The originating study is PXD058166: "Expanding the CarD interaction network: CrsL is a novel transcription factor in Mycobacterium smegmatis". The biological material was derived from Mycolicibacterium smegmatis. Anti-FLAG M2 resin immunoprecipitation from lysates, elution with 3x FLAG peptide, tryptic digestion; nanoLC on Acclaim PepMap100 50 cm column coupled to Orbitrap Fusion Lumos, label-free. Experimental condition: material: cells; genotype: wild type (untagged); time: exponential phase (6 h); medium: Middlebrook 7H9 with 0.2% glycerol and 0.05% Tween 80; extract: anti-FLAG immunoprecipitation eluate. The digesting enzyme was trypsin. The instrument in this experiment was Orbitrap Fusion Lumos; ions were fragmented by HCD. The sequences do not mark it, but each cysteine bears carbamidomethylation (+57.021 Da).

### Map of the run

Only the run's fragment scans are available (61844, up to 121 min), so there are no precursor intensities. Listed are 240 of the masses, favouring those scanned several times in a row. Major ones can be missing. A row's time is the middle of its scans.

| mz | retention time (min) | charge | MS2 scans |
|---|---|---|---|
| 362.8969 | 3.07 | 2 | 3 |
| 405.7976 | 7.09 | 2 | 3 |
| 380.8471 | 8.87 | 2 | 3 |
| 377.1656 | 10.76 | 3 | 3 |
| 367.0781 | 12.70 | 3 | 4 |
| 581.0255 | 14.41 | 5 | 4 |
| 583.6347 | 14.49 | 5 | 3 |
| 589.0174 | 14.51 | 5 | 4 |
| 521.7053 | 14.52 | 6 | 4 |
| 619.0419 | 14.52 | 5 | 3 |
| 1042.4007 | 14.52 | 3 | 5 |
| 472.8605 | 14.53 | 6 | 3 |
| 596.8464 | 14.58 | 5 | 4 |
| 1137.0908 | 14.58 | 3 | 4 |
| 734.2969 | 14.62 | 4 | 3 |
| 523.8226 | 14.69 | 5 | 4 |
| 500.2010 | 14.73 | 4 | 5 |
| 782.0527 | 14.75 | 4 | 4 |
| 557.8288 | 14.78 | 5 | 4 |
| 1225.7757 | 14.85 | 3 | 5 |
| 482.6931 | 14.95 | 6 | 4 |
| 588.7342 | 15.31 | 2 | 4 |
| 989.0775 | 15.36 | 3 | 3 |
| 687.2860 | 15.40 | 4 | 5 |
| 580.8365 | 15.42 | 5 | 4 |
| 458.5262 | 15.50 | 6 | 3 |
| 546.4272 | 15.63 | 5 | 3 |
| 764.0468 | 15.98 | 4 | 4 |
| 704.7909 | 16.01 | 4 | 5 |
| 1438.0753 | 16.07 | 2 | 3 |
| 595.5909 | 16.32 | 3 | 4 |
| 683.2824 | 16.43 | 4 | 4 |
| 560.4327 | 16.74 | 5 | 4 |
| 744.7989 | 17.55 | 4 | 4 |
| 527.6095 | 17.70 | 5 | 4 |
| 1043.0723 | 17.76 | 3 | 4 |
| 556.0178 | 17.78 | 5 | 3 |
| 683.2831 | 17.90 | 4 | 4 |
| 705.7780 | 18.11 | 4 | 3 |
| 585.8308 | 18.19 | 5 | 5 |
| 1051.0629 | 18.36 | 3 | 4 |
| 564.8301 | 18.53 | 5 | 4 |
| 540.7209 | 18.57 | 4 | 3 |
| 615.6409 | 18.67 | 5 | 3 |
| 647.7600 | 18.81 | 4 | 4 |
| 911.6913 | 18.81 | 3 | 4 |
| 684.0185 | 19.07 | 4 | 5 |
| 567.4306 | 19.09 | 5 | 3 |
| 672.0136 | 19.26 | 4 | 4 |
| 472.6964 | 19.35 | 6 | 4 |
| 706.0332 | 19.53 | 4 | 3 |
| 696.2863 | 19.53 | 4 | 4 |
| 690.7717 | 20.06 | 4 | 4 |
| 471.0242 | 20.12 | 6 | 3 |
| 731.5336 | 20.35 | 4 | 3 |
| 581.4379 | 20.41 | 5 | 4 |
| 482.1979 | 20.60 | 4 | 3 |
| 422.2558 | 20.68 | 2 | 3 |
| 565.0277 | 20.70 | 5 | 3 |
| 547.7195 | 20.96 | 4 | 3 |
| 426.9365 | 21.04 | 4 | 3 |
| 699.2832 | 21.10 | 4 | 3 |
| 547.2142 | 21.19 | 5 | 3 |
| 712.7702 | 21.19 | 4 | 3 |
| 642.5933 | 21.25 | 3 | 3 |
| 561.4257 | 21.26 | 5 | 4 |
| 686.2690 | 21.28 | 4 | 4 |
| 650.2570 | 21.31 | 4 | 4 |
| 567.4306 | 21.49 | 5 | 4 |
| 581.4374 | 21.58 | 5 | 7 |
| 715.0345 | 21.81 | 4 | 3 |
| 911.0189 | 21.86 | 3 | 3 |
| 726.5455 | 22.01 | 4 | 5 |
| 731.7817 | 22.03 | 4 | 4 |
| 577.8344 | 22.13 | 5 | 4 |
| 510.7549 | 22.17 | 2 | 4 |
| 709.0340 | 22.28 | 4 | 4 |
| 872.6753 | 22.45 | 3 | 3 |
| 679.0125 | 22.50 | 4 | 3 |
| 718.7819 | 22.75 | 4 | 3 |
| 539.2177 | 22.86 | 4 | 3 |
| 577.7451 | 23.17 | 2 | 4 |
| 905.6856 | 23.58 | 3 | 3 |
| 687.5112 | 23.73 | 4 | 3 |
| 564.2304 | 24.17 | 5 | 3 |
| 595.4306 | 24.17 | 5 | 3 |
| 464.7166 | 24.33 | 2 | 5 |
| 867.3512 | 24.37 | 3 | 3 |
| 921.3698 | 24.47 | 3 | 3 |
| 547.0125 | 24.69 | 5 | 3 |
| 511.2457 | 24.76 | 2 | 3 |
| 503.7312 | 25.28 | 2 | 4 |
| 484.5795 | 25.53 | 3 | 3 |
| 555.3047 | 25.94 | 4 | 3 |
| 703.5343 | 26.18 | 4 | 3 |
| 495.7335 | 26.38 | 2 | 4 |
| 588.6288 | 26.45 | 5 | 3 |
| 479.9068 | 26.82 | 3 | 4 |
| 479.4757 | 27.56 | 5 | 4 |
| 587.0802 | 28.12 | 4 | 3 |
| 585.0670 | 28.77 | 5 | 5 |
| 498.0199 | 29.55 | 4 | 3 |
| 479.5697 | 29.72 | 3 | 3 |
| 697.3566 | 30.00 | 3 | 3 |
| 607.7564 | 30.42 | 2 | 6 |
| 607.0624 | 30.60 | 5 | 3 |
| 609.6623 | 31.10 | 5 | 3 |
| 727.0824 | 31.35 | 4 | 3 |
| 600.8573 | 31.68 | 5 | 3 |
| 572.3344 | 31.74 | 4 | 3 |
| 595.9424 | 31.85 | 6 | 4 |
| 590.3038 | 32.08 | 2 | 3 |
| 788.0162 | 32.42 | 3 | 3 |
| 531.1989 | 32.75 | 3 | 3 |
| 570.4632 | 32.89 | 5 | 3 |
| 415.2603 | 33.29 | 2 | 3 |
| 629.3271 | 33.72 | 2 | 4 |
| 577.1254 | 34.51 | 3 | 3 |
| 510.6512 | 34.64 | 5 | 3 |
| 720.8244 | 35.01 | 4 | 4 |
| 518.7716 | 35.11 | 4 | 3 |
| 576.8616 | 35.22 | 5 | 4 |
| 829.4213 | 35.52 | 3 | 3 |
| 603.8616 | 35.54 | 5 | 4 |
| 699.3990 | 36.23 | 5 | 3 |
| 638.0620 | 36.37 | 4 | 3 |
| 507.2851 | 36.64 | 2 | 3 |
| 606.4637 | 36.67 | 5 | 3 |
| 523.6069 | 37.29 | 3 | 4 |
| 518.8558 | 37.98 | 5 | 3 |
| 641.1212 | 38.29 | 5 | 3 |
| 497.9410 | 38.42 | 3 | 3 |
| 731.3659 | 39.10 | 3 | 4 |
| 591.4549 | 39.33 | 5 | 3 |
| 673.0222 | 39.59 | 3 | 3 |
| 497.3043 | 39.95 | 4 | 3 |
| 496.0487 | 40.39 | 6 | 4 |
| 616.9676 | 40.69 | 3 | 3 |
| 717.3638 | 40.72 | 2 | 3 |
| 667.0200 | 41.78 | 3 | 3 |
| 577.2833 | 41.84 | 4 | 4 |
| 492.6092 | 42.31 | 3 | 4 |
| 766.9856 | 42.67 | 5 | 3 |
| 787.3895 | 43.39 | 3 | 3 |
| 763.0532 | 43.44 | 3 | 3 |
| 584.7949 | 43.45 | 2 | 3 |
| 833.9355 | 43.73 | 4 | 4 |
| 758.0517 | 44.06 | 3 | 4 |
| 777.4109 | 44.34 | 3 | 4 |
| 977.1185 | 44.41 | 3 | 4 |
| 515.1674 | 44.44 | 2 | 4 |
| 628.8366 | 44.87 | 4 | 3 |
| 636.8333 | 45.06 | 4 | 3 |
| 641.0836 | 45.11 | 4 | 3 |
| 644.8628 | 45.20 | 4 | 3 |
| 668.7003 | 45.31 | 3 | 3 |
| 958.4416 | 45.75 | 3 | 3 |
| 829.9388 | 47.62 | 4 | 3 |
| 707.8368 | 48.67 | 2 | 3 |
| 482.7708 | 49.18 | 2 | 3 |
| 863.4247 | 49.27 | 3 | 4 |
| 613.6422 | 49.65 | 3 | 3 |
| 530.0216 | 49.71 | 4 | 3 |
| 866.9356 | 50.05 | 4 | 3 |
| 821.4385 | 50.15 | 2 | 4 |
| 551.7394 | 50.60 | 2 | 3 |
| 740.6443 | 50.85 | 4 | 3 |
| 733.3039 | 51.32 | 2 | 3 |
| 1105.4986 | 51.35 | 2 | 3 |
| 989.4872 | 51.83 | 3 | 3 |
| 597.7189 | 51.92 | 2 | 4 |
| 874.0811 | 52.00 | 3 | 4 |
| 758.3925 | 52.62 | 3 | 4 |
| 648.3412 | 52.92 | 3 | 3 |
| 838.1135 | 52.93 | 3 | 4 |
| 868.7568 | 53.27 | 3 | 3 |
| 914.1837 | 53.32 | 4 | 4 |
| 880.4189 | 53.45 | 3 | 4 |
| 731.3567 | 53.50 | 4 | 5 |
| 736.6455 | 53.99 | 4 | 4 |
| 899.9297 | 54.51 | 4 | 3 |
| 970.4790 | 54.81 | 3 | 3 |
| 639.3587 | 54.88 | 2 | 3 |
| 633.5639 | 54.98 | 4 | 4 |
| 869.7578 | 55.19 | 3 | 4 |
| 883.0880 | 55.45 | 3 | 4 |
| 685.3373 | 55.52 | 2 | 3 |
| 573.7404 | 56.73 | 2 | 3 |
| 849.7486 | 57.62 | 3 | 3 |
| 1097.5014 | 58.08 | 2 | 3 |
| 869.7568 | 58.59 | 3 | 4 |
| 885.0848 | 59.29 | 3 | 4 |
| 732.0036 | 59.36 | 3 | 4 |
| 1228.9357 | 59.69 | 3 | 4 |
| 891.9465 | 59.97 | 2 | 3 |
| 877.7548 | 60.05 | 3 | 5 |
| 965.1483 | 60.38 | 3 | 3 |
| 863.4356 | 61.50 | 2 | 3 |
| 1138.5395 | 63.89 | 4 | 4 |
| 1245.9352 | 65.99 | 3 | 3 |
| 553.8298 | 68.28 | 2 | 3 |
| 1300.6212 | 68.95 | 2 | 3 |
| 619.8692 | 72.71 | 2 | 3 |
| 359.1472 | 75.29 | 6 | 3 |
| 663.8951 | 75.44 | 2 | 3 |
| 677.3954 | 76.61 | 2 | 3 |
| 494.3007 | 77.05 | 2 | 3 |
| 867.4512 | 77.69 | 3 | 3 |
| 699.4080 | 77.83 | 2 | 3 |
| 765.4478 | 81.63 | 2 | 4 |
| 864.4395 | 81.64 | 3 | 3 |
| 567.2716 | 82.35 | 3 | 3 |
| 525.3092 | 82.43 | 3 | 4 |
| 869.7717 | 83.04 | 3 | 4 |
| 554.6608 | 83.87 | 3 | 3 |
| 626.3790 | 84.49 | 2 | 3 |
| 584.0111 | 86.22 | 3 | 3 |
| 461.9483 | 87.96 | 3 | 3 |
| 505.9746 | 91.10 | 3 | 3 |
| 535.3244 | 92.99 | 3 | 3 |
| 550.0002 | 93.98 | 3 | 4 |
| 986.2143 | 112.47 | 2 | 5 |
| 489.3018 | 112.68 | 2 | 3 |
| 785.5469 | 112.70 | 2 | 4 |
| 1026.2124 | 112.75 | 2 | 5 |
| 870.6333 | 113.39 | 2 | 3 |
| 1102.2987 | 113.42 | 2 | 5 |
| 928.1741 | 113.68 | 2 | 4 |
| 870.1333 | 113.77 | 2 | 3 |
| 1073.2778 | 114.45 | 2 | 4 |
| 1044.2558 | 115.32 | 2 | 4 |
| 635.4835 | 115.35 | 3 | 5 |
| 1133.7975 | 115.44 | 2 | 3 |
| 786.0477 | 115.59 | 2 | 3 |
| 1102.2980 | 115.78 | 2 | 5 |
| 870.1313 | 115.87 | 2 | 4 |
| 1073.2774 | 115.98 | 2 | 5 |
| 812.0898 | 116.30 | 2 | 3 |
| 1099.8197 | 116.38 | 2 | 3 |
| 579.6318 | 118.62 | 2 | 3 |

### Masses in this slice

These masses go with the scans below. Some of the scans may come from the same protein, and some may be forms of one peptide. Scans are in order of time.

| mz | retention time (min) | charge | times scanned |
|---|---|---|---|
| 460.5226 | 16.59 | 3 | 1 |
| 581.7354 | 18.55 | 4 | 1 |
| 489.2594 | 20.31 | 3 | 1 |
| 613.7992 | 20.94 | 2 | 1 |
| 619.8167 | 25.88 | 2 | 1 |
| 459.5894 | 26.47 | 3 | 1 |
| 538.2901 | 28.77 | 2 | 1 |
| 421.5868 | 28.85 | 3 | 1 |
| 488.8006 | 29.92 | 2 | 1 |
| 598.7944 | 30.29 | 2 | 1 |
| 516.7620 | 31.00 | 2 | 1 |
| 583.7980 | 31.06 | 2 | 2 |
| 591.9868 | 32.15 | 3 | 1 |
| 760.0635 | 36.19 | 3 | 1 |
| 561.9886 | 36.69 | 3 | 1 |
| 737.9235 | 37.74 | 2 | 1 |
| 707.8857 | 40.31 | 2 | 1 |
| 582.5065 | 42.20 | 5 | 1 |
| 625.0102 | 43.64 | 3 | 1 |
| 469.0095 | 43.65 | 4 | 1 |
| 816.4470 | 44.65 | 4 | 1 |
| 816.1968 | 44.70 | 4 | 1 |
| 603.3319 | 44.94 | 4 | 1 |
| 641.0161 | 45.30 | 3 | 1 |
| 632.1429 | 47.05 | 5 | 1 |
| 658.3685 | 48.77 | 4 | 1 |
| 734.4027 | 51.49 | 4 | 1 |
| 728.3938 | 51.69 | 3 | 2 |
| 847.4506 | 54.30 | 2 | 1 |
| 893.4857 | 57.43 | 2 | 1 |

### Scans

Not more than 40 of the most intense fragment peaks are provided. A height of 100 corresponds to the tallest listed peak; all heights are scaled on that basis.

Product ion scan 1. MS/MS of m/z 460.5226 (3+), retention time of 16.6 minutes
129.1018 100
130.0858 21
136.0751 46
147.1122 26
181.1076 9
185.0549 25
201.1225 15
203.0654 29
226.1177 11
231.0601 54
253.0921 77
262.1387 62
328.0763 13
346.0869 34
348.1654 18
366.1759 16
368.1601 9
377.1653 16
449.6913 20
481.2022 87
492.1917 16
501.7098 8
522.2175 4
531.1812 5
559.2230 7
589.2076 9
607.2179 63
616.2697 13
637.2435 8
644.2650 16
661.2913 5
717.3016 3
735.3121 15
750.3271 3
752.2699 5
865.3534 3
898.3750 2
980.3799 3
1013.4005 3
Ion assignments: no ion series assigned
ID: none found

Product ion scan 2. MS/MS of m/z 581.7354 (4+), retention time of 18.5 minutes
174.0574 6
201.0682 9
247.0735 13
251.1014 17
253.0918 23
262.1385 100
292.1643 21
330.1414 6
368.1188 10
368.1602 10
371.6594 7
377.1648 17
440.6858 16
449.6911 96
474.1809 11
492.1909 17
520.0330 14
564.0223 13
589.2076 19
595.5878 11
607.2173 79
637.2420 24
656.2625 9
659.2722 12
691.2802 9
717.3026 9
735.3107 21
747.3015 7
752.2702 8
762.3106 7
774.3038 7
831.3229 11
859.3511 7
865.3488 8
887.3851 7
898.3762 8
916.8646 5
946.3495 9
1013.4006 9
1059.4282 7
Ion assignments: no ion series assigned
ID: no confident match

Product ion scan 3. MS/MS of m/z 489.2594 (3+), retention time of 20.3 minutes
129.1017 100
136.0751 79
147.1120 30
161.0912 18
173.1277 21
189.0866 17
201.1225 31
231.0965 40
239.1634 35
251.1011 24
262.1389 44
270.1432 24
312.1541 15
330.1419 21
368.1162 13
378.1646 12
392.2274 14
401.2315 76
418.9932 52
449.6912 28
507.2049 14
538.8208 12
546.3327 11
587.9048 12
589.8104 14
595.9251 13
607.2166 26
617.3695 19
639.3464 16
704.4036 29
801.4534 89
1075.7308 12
Ion assignments: 161.0912: a2, 189.0866: b2, 270.1432: b3-H2O, 378.1646: internal TEF, 392.2274: y8-H2O^2+, 401.2315: y8^2+, 546.3327: y5, 589.8104: y11^2+, 617.3695: y6, 639.3464: y12^2+, 704.4036: y7, 801.4534: y8
ID: STVTEFPSATAKAR
Probability: 0.90
Next best: none
Source protein: Large ribosomal subunit protein uL22 (rplV, A0QSD6)

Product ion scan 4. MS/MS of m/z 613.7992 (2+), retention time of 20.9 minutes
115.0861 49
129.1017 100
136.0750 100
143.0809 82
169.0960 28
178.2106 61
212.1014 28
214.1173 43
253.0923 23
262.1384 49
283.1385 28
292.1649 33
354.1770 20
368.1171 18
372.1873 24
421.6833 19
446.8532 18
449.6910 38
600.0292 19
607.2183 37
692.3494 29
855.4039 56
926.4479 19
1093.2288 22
Ion assignments: 115.0861: a2, 136.0750: imm(Y), 143.0809: b2, 214.1173: b3, 283.1385: b4-H2O, 292.1649: internal YK, 354.1770: b5-H2O, 372.1873: b5, 692.3494: y6, 855.4039: y7, 926.4479: y8
ID: AAASAYKTLDES
Probability: 0.90
Next best: none
Source protein: Ribonuclease 3 (rnc, A0QV20)

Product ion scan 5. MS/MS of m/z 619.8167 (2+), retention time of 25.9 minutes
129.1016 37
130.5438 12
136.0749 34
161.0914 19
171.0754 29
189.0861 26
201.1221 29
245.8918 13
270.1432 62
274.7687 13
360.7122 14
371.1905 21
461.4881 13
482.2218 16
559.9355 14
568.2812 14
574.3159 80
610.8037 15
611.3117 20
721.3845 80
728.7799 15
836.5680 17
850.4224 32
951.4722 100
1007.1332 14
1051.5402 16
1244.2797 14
Ion assignments: 129.1016: y1-H2O, 161.0914: a2, 171.0754: b2-H2O, 189.0861: b2, 201.1221: y2-NH3, 270.1432: b3-H2O, 371.1905: b4-H2O, 574.3159: y6, 610.8037: precursor-H2O^2+, 721.3845: y7, 850.4224: y8, 951.4722: y9
ID: STVTEFPSATAK
Probability: 0.90
Next best: none
Source protein: Large ribosomal subunit protein uL22 (rplV, A0QSD6)

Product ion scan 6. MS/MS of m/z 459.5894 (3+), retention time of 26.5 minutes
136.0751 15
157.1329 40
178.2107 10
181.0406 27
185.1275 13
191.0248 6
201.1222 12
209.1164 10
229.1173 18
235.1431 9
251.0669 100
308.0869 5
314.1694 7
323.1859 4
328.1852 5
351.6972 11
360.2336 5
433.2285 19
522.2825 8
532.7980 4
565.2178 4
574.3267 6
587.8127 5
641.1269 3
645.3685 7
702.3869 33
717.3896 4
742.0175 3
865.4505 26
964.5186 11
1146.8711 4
Ion assignments: 136.0751: imm(Y), 157.1329: a2, 185.1275: b2, 201.1222: internal EV-CO, 229.1173: internal EV, 314.1694: b3, 323.1859: y6^2+, 328.1852: internal EVV, 351.6972: y7^2+, 360.2336: y3, 433.2285: y8^2+, 574.3267: y5, 587.8127: y11-H2O^2+, 645.3685: y6, 702.3869: y7, 865.4505: y8, 964.5186: y9
ID: AIEVVYGADVKGR
Probability: 0.99
Next best: none
Source protein: Uncharacterized protein MSMEG_4692/MSMEI_4575 (MSMEG_4692, A0R1B5)

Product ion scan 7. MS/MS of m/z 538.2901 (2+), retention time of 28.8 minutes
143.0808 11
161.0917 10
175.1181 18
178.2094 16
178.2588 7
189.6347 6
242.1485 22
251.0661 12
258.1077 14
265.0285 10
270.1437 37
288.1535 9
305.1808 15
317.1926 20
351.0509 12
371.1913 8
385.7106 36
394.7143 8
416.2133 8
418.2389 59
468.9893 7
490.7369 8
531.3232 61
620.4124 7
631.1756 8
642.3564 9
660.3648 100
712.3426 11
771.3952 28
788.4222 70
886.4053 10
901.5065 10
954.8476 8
Ion assignments: 143.0808: internal AA, 175.1181: y1, 242.1485: internal LQ, 258.1077: internal QE, 270.1437: b3-H2O, 288.1535: b3, 317.1926: y3, 371.1913: internal LQE, 385.7106: y7-H2O^2+, 394.7143: y7^2+, 416.2133: b4, 418.2389: y4, 531.3232: y5, 642.3564: y6-H2O, 660.3648: y6, 771.3952: y7-NH3, 788.4222: y7, 901.5065: y8
ID: SSLQELTAAR
Probability: 0.99
Next best: none
Source protein: Ribonuclease 3 (rnc, A0QV20)

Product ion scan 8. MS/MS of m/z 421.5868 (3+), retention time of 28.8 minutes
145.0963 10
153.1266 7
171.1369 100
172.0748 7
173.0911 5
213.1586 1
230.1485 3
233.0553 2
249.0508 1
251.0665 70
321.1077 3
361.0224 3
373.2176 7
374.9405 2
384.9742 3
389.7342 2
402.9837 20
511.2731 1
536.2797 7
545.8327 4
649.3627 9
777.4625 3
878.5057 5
Ion assignments: 145.0963: a2, 173.0911: b2, 373.2176: y3, 536.2797: y4, 545.8327: y9^2+, 649.3627: y5, 777.4625: y6, 878.5057: y7
ID: TAVLTKLYPTR
Probability: 0.99
Next best: none
Source protein: Succinate dehydrogenase flavoprotein subunit (sdhA, I7FYK4)

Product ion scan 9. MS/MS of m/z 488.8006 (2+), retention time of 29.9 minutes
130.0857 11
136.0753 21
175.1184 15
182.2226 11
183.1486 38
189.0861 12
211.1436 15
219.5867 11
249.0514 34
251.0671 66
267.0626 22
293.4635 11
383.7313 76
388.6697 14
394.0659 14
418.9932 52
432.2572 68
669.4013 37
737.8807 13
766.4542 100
Ion assignments: 175.1184: y1, 183.1486: a2, 211.1436: b2, 383.7313: y7^2+, 432.2572: y8^2+, 669.4013: y6, 766.4542: y7
ID: LPPPNAVLR
Probability: 0.98
Next best: none
Source protein: MaoC-like dehydratase (MSMEI_0364, I7F5F7)

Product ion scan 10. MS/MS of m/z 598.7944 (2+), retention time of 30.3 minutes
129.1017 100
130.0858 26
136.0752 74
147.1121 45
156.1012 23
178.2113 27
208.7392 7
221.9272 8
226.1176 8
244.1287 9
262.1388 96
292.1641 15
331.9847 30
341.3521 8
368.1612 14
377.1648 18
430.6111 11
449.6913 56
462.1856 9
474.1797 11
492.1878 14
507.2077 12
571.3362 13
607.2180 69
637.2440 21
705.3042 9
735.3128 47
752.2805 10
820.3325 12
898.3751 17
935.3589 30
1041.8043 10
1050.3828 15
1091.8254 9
Ion assignments: 129.1017: y1-H2O, 130.0858: y1-NH3, 147.1121: y1, 244.1287: y2-H2O, 262.1388: y2
ID: KFSDTIDGADK
Probability: 0.60
Next best: anything else - 0.40
Source protein: Lipoprotein (MSMEI_1163, I7G501), if the peptide is right

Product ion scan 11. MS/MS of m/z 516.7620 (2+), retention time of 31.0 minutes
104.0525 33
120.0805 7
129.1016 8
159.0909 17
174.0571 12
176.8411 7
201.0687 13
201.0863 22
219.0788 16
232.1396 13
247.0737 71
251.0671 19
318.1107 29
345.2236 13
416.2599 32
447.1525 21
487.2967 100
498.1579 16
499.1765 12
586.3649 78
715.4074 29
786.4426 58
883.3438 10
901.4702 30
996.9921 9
Ion assignments: 104.0525: imm(M), 201.0863: internal AE, 219.0788: a2, 232.1396: y2, 247.0737: b2, 318.1107: b3, 345.2236: y3, 416.2599: y4, 447.1525: b4, 487.2967: y5, 586.3649: y6, 715.4074: y7, 786.4426: y8, 901.4702: y9
ID: MDAEVAALGR
Probability: 0.99
Next best: none
Source protein: Short-chain dehydrogenase/reductase SDR (MSMEI_4090, I7FPA9)

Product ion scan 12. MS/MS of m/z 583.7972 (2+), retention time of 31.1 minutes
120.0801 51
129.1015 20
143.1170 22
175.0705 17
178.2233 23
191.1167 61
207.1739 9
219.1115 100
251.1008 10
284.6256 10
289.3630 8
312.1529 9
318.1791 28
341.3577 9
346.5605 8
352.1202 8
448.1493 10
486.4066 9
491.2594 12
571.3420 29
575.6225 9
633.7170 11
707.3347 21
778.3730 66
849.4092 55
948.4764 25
Ion assignments: 120.0801: imm(F), 129.1015: y1-H2O, 191.1167: a2, 219.1115: b2, 318.1791: b3, 448.1493: internal ATDC, 491.2594: y4, 707.3347: y6, 778.3730: y7, 849.4092: y8, 948.4764: y9
ID: FAVAATDCIAK
Probability: 0.99
Next best: none
Source protein: Alpha-2-HS-glycoprotein (AHSG, P12763, Bos taurus), a common contaminant

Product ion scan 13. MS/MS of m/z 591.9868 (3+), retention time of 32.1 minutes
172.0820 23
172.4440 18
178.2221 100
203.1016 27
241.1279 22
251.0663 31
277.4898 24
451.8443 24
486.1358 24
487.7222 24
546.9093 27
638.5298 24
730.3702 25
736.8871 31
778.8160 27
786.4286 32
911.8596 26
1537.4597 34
Ion assignments: 203.1016: b2, 736.8871: y14^2+, 786.4286: y15^2+
ID: TTVSAADNSRINKLLNG
Probability: 0.60
Next best: anything else - 0.40
Source protein: Large ribosomal subunit protein bL35 (rpmI, A0QYU7), if the peptide is right

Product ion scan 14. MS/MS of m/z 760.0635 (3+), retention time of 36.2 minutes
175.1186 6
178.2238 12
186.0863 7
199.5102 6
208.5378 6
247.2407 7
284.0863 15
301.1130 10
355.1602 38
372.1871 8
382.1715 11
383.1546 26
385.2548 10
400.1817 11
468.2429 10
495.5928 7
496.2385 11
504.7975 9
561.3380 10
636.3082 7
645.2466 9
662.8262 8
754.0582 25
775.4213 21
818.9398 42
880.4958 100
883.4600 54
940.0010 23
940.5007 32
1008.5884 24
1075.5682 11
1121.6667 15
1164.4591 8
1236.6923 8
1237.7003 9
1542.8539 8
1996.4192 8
Ion assignments: 175.1186: y1, 186.0863: b2, 284.0863: b3-NH3, 301.1130: b3, 372.1871: a4, 382.1715: b4-H2O, 383.1546: b4-NH3, 385.2548: y3, 400.1817: b4, 496.2385: b5-NH3, 504.7975: y9^2+, 561.3380: y10^2+, 754.0582: precursor-H2O^3+, 775.4213: y15^2+, 818.9398: y16^2+, 880.4958: y8, 883.4600: y17^2+, 940.0010: y18^2+, 940.5007: y18^2+ iso1, 1008.5884: y9, 1075.5682: y21^2+, 1121.6667: y10, 1236.6923: y11, 1237.7003: y11 iso1
ID: QGDVIESGANADIKPGNNLPLR
Probability: 0.99
Next best: none
Source protein: Large ribosomal subunit protein uL2 (rplB, A0QSD4)

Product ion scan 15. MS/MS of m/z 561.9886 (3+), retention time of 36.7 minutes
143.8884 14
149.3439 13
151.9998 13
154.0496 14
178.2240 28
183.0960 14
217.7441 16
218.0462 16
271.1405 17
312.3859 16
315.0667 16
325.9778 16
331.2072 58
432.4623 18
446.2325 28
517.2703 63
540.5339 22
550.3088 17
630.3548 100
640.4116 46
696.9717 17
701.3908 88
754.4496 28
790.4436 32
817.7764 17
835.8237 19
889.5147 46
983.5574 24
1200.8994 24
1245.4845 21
Ion assignments: 331.2072: y3, 446.2325: y4, 517.2703: y5, 630.3548: y6, 640.4116: b6, 701.3908: y7, 754.4496: b7, 983.5574: b9
ID: LRASIVNTQALADVGR
Probability: 0.90
Next best: none
Source protein: Ribonuclease 3 (rnc, A0QV20)

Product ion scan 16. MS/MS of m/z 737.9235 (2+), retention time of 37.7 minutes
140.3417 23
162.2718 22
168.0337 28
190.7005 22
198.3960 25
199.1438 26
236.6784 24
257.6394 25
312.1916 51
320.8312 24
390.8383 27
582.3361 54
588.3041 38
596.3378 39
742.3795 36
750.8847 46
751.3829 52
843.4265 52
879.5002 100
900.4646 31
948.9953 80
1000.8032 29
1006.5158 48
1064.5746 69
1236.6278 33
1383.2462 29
Ion assignments: 312.1916: b3, 582.3361: y6, 596.3378: b6, 879.5002: y9, 1064.5746: y11
ID: TPIVGQPSIPGGPVR
Probability: 0.80
Next best: anything else - 0.20
Source protein: Alpha-2-HS-glycoprotein (AHSG, P12763, Bos taurus), a common contaminant, if the peptide is right

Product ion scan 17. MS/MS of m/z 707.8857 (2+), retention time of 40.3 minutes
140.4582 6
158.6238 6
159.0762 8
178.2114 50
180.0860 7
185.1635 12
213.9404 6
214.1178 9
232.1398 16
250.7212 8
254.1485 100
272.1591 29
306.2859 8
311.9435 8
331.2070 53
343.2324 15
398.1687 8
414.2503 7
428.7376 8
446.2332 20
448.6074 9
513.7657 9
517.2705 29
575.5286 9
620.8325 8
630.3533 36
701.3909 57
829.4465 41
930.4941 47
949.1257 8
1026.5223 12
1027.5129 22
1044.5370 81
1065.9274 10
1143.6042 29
Relative to scan 15, this peptide measures about 269.19 Da lighter. The peaks in common include that scan's y3, y4, y5, y6 and y7.
Ion assignments: 159.0762: b2, 214.1178: internal VN, 232.1398: y2, 254.1485: b3-H2O, 272.1591: b3, 331.2070: y3, 446.2332: y4, 513.7657: y10-H2O^2+, 517.2705: y5, 630.3533: y6, 701.3909: y7, 829.4465: y8, 930.4941: y9, 1026.5223: y10-H2O, 1027.5129: y10-NH3, 1044.5370: y10, 1143.6042: y11
ID: ASIVNTQALADVGR
Probability: 0.99
Next best: none
Source protein: Ribonuclease 3 (rnc, A0QV20)

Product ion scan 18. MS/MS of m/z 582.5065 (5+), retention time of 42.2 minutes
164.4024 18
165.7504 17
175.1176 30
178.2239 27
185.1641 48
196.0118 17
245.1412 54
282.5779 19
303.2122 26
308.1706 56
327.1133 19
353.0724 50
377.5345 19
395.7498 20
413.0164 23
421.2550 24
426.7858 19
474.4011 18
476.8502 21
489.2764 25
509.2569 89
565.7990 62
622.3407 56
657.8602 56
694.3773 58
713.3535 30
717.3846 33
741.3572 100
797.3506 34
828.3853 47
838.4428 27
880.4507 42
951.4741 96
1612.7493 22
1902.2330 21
Ion assignments: 175.1176: y1, 245.1412: y4^2+, 303.2122: y2, 308.1706: b3, 377.5345: y9^3+, 421.2550: b4, 489.2764: y4, 509.2569: y8^2+, 565.7990: y9^2+, 622.3407: y10^2+, 657.8602: y11^2+, 694.3773: y18^3+, 713.3535: b6, 717.3846: y6, 741.3572: b13^2+, 828.3853: b7, 880.4507: y7
ID: VAHIEYDPNRTANIALLHYLDGEKR
Probability: 0.99
Next best: none
Source protein: Large ribosomal subunit protein uL2 (rplB, A0QSD4)

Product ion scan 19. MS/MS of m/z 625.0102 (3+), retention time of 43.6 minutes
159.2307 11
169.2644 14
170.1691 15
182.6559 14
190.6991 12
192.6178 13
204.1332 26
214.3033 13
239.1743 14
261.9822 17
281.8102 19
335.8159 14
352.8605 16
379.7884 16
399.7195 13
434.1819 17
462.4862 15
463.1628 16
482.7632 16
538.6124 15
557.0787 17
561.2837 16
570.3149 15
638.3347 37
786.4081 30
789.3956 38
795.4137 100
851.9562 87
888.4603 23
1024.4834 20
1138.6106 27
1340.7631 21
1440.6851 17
Ion assignments: 204.1332: y2, 561.2837: y5, 638.3347: y11^2+, 786.4081: y14-H2O^2+, 789.3956: y7, 795.4137: y14^2+, 851.9562: y15^2+, 888.4603: y8, 1138.6106: y10
ID: GLINTVHHLVEVEEVGK
Probability: 0.99
Next best: none
Source protein: Large ribosomal subunit protein uL30 (rpmD, A0QSG7)

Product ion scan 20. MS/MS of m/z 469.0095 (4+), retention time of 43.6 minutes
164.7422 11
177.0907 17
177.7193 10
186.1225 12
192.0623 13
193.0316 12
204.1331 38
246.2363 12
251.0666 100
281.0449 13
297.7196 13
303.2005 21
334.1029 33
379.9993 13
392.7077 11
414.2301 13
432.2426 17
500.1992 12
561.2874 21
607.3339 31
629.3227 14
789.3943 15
The same neutral mass as scan 19, in a different charge state and at about the same time. The peaks in common include scan 19's y2, y5 and y7.
Ion assignments: 186.1225: y2-H2O, 204.1331: y2, 303.2005: y3, 414.2301: y4-H2O, 432.2426: y4, 561.2874: y5, 607.3339: b11^2+, 629.3227: y11-H2O^2+, 789.3943: y7
ID: GLINTVHHLVEVEEVGK
Probability: 0.90
Next best: none
Source protein: Large ribosomal subunit protein uL30 (rpmD, A0QSG7)

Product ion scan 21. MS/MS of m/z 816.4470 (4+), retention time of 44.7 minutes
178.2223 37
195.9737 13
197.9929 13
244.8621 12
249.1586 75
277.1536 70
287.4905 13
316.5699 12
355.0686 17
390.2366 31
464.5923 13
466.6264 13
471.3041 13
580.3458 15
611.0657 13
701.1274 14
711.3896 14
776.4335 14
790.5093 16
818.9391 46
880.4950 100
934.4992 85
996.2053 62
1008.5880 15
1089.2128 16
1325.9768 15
Ion assignments: 249.1586: a2, 277.1536: b2, 390.2366: b3, 711.3896: y13^2+, 818.9391: y16^2+, 880.4950: y8, 934.4992: y27^3+, 1008.5880: y9
ID: YIIAPQGLKQGDVIESGANADIKPGNNLPLR at M+1
Probability: 0.60
Next best: anything else - 0.40
Source protein: Large ribosomal subunit protein uL2 (rplB, A0QSD4), if the peptide is right

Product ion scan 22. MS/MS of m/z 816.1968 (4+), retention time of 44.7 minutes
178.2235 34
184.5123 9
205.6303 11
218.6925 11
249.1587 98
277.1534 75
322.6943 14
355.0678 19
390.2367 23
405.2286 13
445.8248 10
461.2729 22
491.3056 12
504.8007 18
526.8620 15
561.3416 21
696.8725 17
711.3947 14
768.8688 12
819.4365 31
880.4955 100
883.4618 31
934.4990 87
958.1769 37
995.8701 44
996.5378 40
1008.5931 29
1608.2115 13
Compared with scan 14, this peptide measures about 983.59 Da heavier. Recurring here: that scan's y8, y9, y9^2+, y10^2+ and y17^2+.
Ion assignments: 249.1587: a2, 277.1534: b2, 390.2367: b3, 461.2729: b4, 504.8007: y9^2+, 561.3416: y10^2+, 711.3947: y13^2+, 880.4955: y8, 883.4618: y17^2+, 934.4990: y27^3+, 958.1769: y28^3+, 995.8701: y29^3+, 1008.5931: y9
ID: YIIAPQGLKQGDVIESGANADIKPGNNLPLR
Probability: 0.90
Next best: none
Source protein: Large ribosomal subunit protein uL2 (rplB, A0QSD4)

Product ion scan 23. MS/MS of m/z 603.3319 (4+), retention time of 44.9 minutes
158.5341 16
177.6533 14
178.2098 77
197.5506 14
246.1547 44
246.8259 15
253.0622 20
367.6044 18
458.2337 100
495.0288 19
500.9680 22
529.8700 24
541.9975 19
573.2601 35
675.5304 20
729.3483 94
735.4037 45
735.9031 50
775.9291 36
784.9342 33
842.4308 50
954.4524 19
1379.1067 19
Ion assignments: 246.1547: y2, 458.2337: y4, 573.2601: y5, 729.3483: y7, 735.4037: b15^2+, 735.9031: b15^2+ iso1, 775.9291: b16-H2O^2+, 784.9342: b16^2+, 842.4308: y8
ID: ARTNVKGLDVSGLTGVIGVDPDAR
Probability: 0.90
Next best: none
Source protein: Delta(24)-sterol reductase (MSMEG_6283, A0R5R4)

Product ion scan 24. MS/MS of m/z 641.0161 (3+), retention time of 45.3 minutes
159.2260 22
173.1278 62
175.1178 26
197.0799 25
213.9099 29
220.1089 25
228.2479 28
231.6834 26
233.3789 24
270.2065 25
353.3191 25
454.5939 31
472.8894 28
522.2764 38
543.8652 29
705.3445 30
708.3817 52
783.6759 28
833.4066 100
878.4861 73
Ion assignments: 175.1178: y1, 522.2764: y11^2+, 705.3445: y7, 708.3817: b6, 833.4066: y9, 878.4861: b8
ID: ARFAVYIGPLGADTAATAR
Probability: 0.90
Next best: none
Source protein: Uncharacterized protein MSMEG_4692/MSMEI_4575 (MSMEG_4692, A0R1B5)

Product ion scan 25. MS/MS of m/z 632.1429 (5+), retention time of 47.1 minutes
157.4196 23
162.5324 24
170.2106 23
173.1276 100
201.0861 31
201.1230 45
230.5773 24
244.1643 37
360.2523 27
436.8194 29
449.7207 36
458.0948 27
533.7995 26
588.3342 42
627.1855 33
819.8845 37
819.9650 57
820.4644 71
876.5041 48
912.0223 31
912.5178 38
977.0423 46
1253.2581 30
Ion assignments: 244.1643: y2, 588.3342: y6, 819.9650: b15^2+, 820.4644: b15^2+ iso1, 876.5041: b16^2+, 912.0223: b17^2+, 912.5178: b17^2+ iso1
ID: VKEPKPSKLDLFNAALAEAESGTTAAATTPK
Probability: 0.60
Next best: anything else - 0.40
Source protein: Small ribosomal subunit protein bS16 (rpsP, A0QV37), if the peptide is right

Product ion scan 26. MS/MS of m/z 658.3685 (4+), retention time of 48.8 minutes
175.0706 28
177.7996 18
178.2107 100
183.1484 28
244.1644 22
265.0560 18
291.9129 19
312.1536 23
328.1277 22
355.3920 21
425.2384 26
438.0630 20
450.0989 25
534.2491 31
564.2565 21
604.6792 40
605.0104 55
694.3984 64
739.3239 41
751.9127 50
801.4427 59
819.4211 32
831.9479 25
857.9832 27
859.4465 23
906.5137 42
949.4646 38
Ion assignments: 244.1644: y2, 312.1536: internal VDP, 425.2384: internal PLVD, 604.6792: y16^3+, 605.0104: y16^3+ iso1, 694.3984: y12^2+, 751.9127: y13^2+, 801.4427: y14^2+, 819.4211: b8, 857.9832: y15^2+, 906.5137: y16^2+
ID: SPTYIGSLPLVDPVAEKTNKYLPK
Probability: 0.90
Next best: none
Source protein: FAD-containing monooxygenase EthA (ethA, A0R665)

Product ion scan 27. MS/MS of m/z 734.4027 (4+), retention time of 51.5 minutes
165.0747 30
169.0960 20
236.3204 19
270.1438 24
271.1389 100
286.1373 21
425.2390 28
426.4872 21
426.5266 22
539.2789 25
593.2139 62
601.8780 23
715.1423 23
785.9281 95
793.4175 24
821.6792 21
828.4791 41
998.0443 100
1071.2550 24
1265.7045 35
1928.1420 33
Ion assignments: 169.0960: internal PA, 270.1438: internal PAT, 271.1389: b3, 286.1373: internal IGD, 425.2390: internal PLVD, 785.9281: y15^2+, 828.4791: y8, 998.0443: y19^2+, 1265.7045: y12
ID: NGVPATVTSIPLVDPHAPKPDPSIGDLVK
Probability: 0.60
Next best: anything else - 0.40
Source protein: Conserved transmembrane protein (MSMEI_6022, I7GG68), if the peptide is right

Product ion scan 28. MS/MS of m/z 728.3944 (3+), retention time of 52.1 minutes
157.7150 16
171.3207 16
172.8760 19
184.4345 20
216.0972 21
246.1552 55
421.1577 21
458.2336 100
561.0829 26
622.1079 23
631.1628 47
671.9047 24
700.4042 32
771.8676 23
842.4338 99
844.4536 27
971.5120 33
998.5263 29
Against scan 23, this peptide measures about 227.14 Da lighter. The peaks in common include scan 23's y2, y4 and y8.
Ion assignments: 216.0972: b2, 246.1552: y2, 458.2336: y4, 842.4338: y8, 971.5120: b10, 998.5263: y10
ID: TNVKGLDVSGLTGVIGVDPDAR
Probability: 0.90
Next best: none
Source protein: Delta(24)-sterol reductase (MSMEG_6283, A0R5R4)

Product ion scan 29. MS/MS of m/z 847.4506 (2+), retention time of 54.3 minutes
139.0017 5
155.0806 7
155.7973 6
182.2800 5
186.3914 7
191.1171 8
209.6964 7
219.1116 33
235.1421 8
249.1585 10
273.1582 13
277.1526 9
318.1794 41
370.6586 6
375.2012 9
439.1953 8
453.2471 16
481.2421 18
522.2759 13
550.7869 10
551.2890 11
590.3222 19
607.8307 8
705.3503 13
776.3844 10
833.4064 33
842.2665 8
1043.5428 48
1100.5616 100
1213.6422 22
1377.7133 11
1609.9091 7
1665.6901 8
Compared with scan 24, the neutral mass is about 227.14 Da lighter. The peaks in common include that scan's y7, y9 and y11^2+. Moved by the same mass: that scan's b6 to 481.2421 (b4 here).
Ion assignments: 155.0806: internal GP, 191.1171: a2, 219.1116: b2, 249.1585: internal YI-CO, 277.1526: internal YI, 318.1794: b3, 453.2471: a4, 481.2421: b4, 522.2759: y11^2+, 550.7869: y12^2+, 551.2890: y12^2+ iso1, 590.3222: y6, 705.3503: y7, 776.3844: y8, 833.4064: y9, 1043.5428: y11, 1100.5616: y12, 1213.6422: y13
ID: FAVYIGPLGADTAATAR
Probability: 0.99
Next best: none
Source protein: Uncharacterized protein MSMEG_4692/MSMEI_4575 (MSMEG_4692, A0R1B5)

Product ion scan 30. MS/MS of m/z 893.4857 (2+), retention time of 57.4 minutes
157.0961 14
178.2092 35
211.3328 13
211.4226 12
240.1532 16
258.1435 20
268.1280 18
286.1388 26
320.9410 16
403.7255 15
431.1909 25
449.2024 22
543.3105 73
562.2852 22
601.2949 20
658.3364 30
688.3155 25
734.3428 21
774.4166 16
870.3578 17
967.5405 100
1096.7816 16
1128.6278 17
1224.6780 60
Ion assignments: 157.0961: a2, 258.1435: a3, 268.1280: b3-H2O, 286.1388: b3, 431.1909: b4-H2O, 449.2024: b4, 543.3105: y5, 562.2852: b5, 601.2949: b6-H2O, 658.3364: y6, 967.5405: y9, 1128.6278: b11, 1224.6780: y12
ID: SPTYIGSLPLVDPVAEK
Probability: 0.90
Next best: none
Source protein: FAD-containing monooxygenase EthA (ethA, A0R665)

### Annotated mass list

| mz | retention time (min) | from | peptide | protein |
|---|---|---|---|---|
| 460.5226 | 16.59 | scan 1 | unknown | - |
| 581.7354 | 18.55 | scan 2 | unknown | - |
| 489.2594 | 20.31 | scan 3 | STVTEFPSATAKAR | rplV |
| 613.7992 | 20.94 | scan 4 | AAASAYKTLDES | rnc |
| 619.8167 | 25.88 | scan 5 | STVTEFPSATAK | rplV |
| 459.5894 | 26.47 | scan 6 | AIEVVYGADVKGR | MSMEG_4692 |
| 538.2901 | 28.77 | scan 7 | SSLQELTAAR | rnc |
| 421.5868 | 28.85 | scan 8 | TAVLTKLYPTR | sdhA |
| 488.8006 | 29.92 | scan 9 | LPPPNAVLR | MaoC-like dehydratase (I7F5F7) |
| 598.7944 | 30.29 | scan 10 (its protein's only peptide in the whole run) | KFSDTIDGADK (uncertain) | Lipoprotein (I7G501), if the peptide is right (rests on one peptide) |
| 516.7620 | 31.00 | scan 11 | MDAEVAALGR | Short-chain dehydrogenase/reductase SDR (I7FPA9) |
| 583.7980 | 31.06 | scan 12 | FAVAATDCIAK | AHSG of Bos taurus, a contaminant |
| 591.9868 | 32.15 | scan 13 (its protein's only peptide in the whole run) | TTVSAADNSRINKLLNG (uncertain) | rpmI, if the peptide is right (rests on one peptide) |
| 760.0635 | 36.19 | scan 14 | QGDVIESGANADIKPGNNLPLR | rplB |
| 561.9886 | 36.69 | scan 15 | LRASIVNTQALADVGR | rnc |
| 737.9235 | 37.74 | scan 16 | TPIVGQPSIPGGPVR (uncertain) | AHSG of Bos taurus, a contaminant, if the peptide is right |
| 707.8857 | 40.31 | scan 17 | ASIVNTQALADVGR | rnc |
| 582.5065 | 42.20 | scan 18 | VAHIEYDPNRTANIALLHYLDGEKR | rplB |
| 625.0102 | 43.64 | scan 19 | GLINTVHHLVEVEEVGK | rpmD |
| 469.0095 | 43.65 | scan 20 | GLINTVHHLVEVEEVGK | rpmD |
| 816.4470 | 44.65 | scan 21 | YIIAPQGLKQGDVIESGANADIKPGNNLPLR at M+1 (uncertain) | rplB, if the peptide is right |
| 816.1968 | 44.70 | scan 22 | YIIAPQGLKQGDVIESGANADIKPGNNLPLR | rplB |
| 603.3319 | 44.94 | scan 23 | ARTNVKGLDVSGLTGVIGVDPDAR | Delta(24)-sterol reductase (A0R5R4) |
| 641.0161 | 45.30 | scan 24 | ARFAVYIGPLGADTAATAR | MSMEG_4692 |
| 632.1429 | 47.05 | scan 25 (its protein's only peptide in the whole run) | VKEPKPSKLDLFNAALAEAESGTTAAATTPK (uncertain) | rpsP, if the peptide is right (rests on one peptide) |
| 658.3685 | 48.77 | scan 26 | SPTYIGSLPLVDPVAEKTNKYLPK | ethA |
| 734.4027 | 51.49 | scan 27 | NGVPATVTSIPLVDPHAPKPDPSIGDLVK (uncertain) | Conserved transmembrane protein (I7GG68), if the peptide is right |
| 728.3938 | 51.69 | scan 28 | TNVKGLDVSGLTGVIGVDPDAR | Delta(24)-sterol reductase (A0R5R4) |
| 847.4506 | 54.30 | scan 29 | FAVYIGPLGADTAATAR | MSMEG_4692 |
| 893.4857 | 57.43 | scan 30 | SPTYIGSLPLVDPVAEK | ethA |

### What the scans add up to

- Scans 3 and 5: 2 peptides of Large ribosomal subunit protein uL22 (rplV, A0QSD6). These scans cover residues 2-15 of its 153 residues.
- Scans 4, 7, 15 and 17: 4 peptides of Ribonuclease 3 (rnc, A0QV20). These scans cover residues 74-89, 164-173 and 219-230 of its 230 residues.
- Scans 6, 24 and 29: 3 peptides of Uncharacterized protein MSMEG_4692/MSMEI_4575 (MSMEG_4692, A0R1B5). These scans cover residues 64-82 and 105-117 of its 157 residues.
- Scans 14, 18 and 22: 3 peptides of Large ribosomal subunit protein uL2 (rplB, A0QSD4). These scans cover residues 79-134 of its 278 residues. Scan 21 may belong here too.
- Scans 23 and 28: 2 peptides of Delta(24)-sterol reductase (MSMEG_6283, A0R5R4). These scans cover residues 46-69 of its 466 residues.
- Scans 26 and 30: 2 peptides of FAD-containing monooxygenase EthA (ethA, A0R665). These scans cover residues 208-231 of its 492 residues.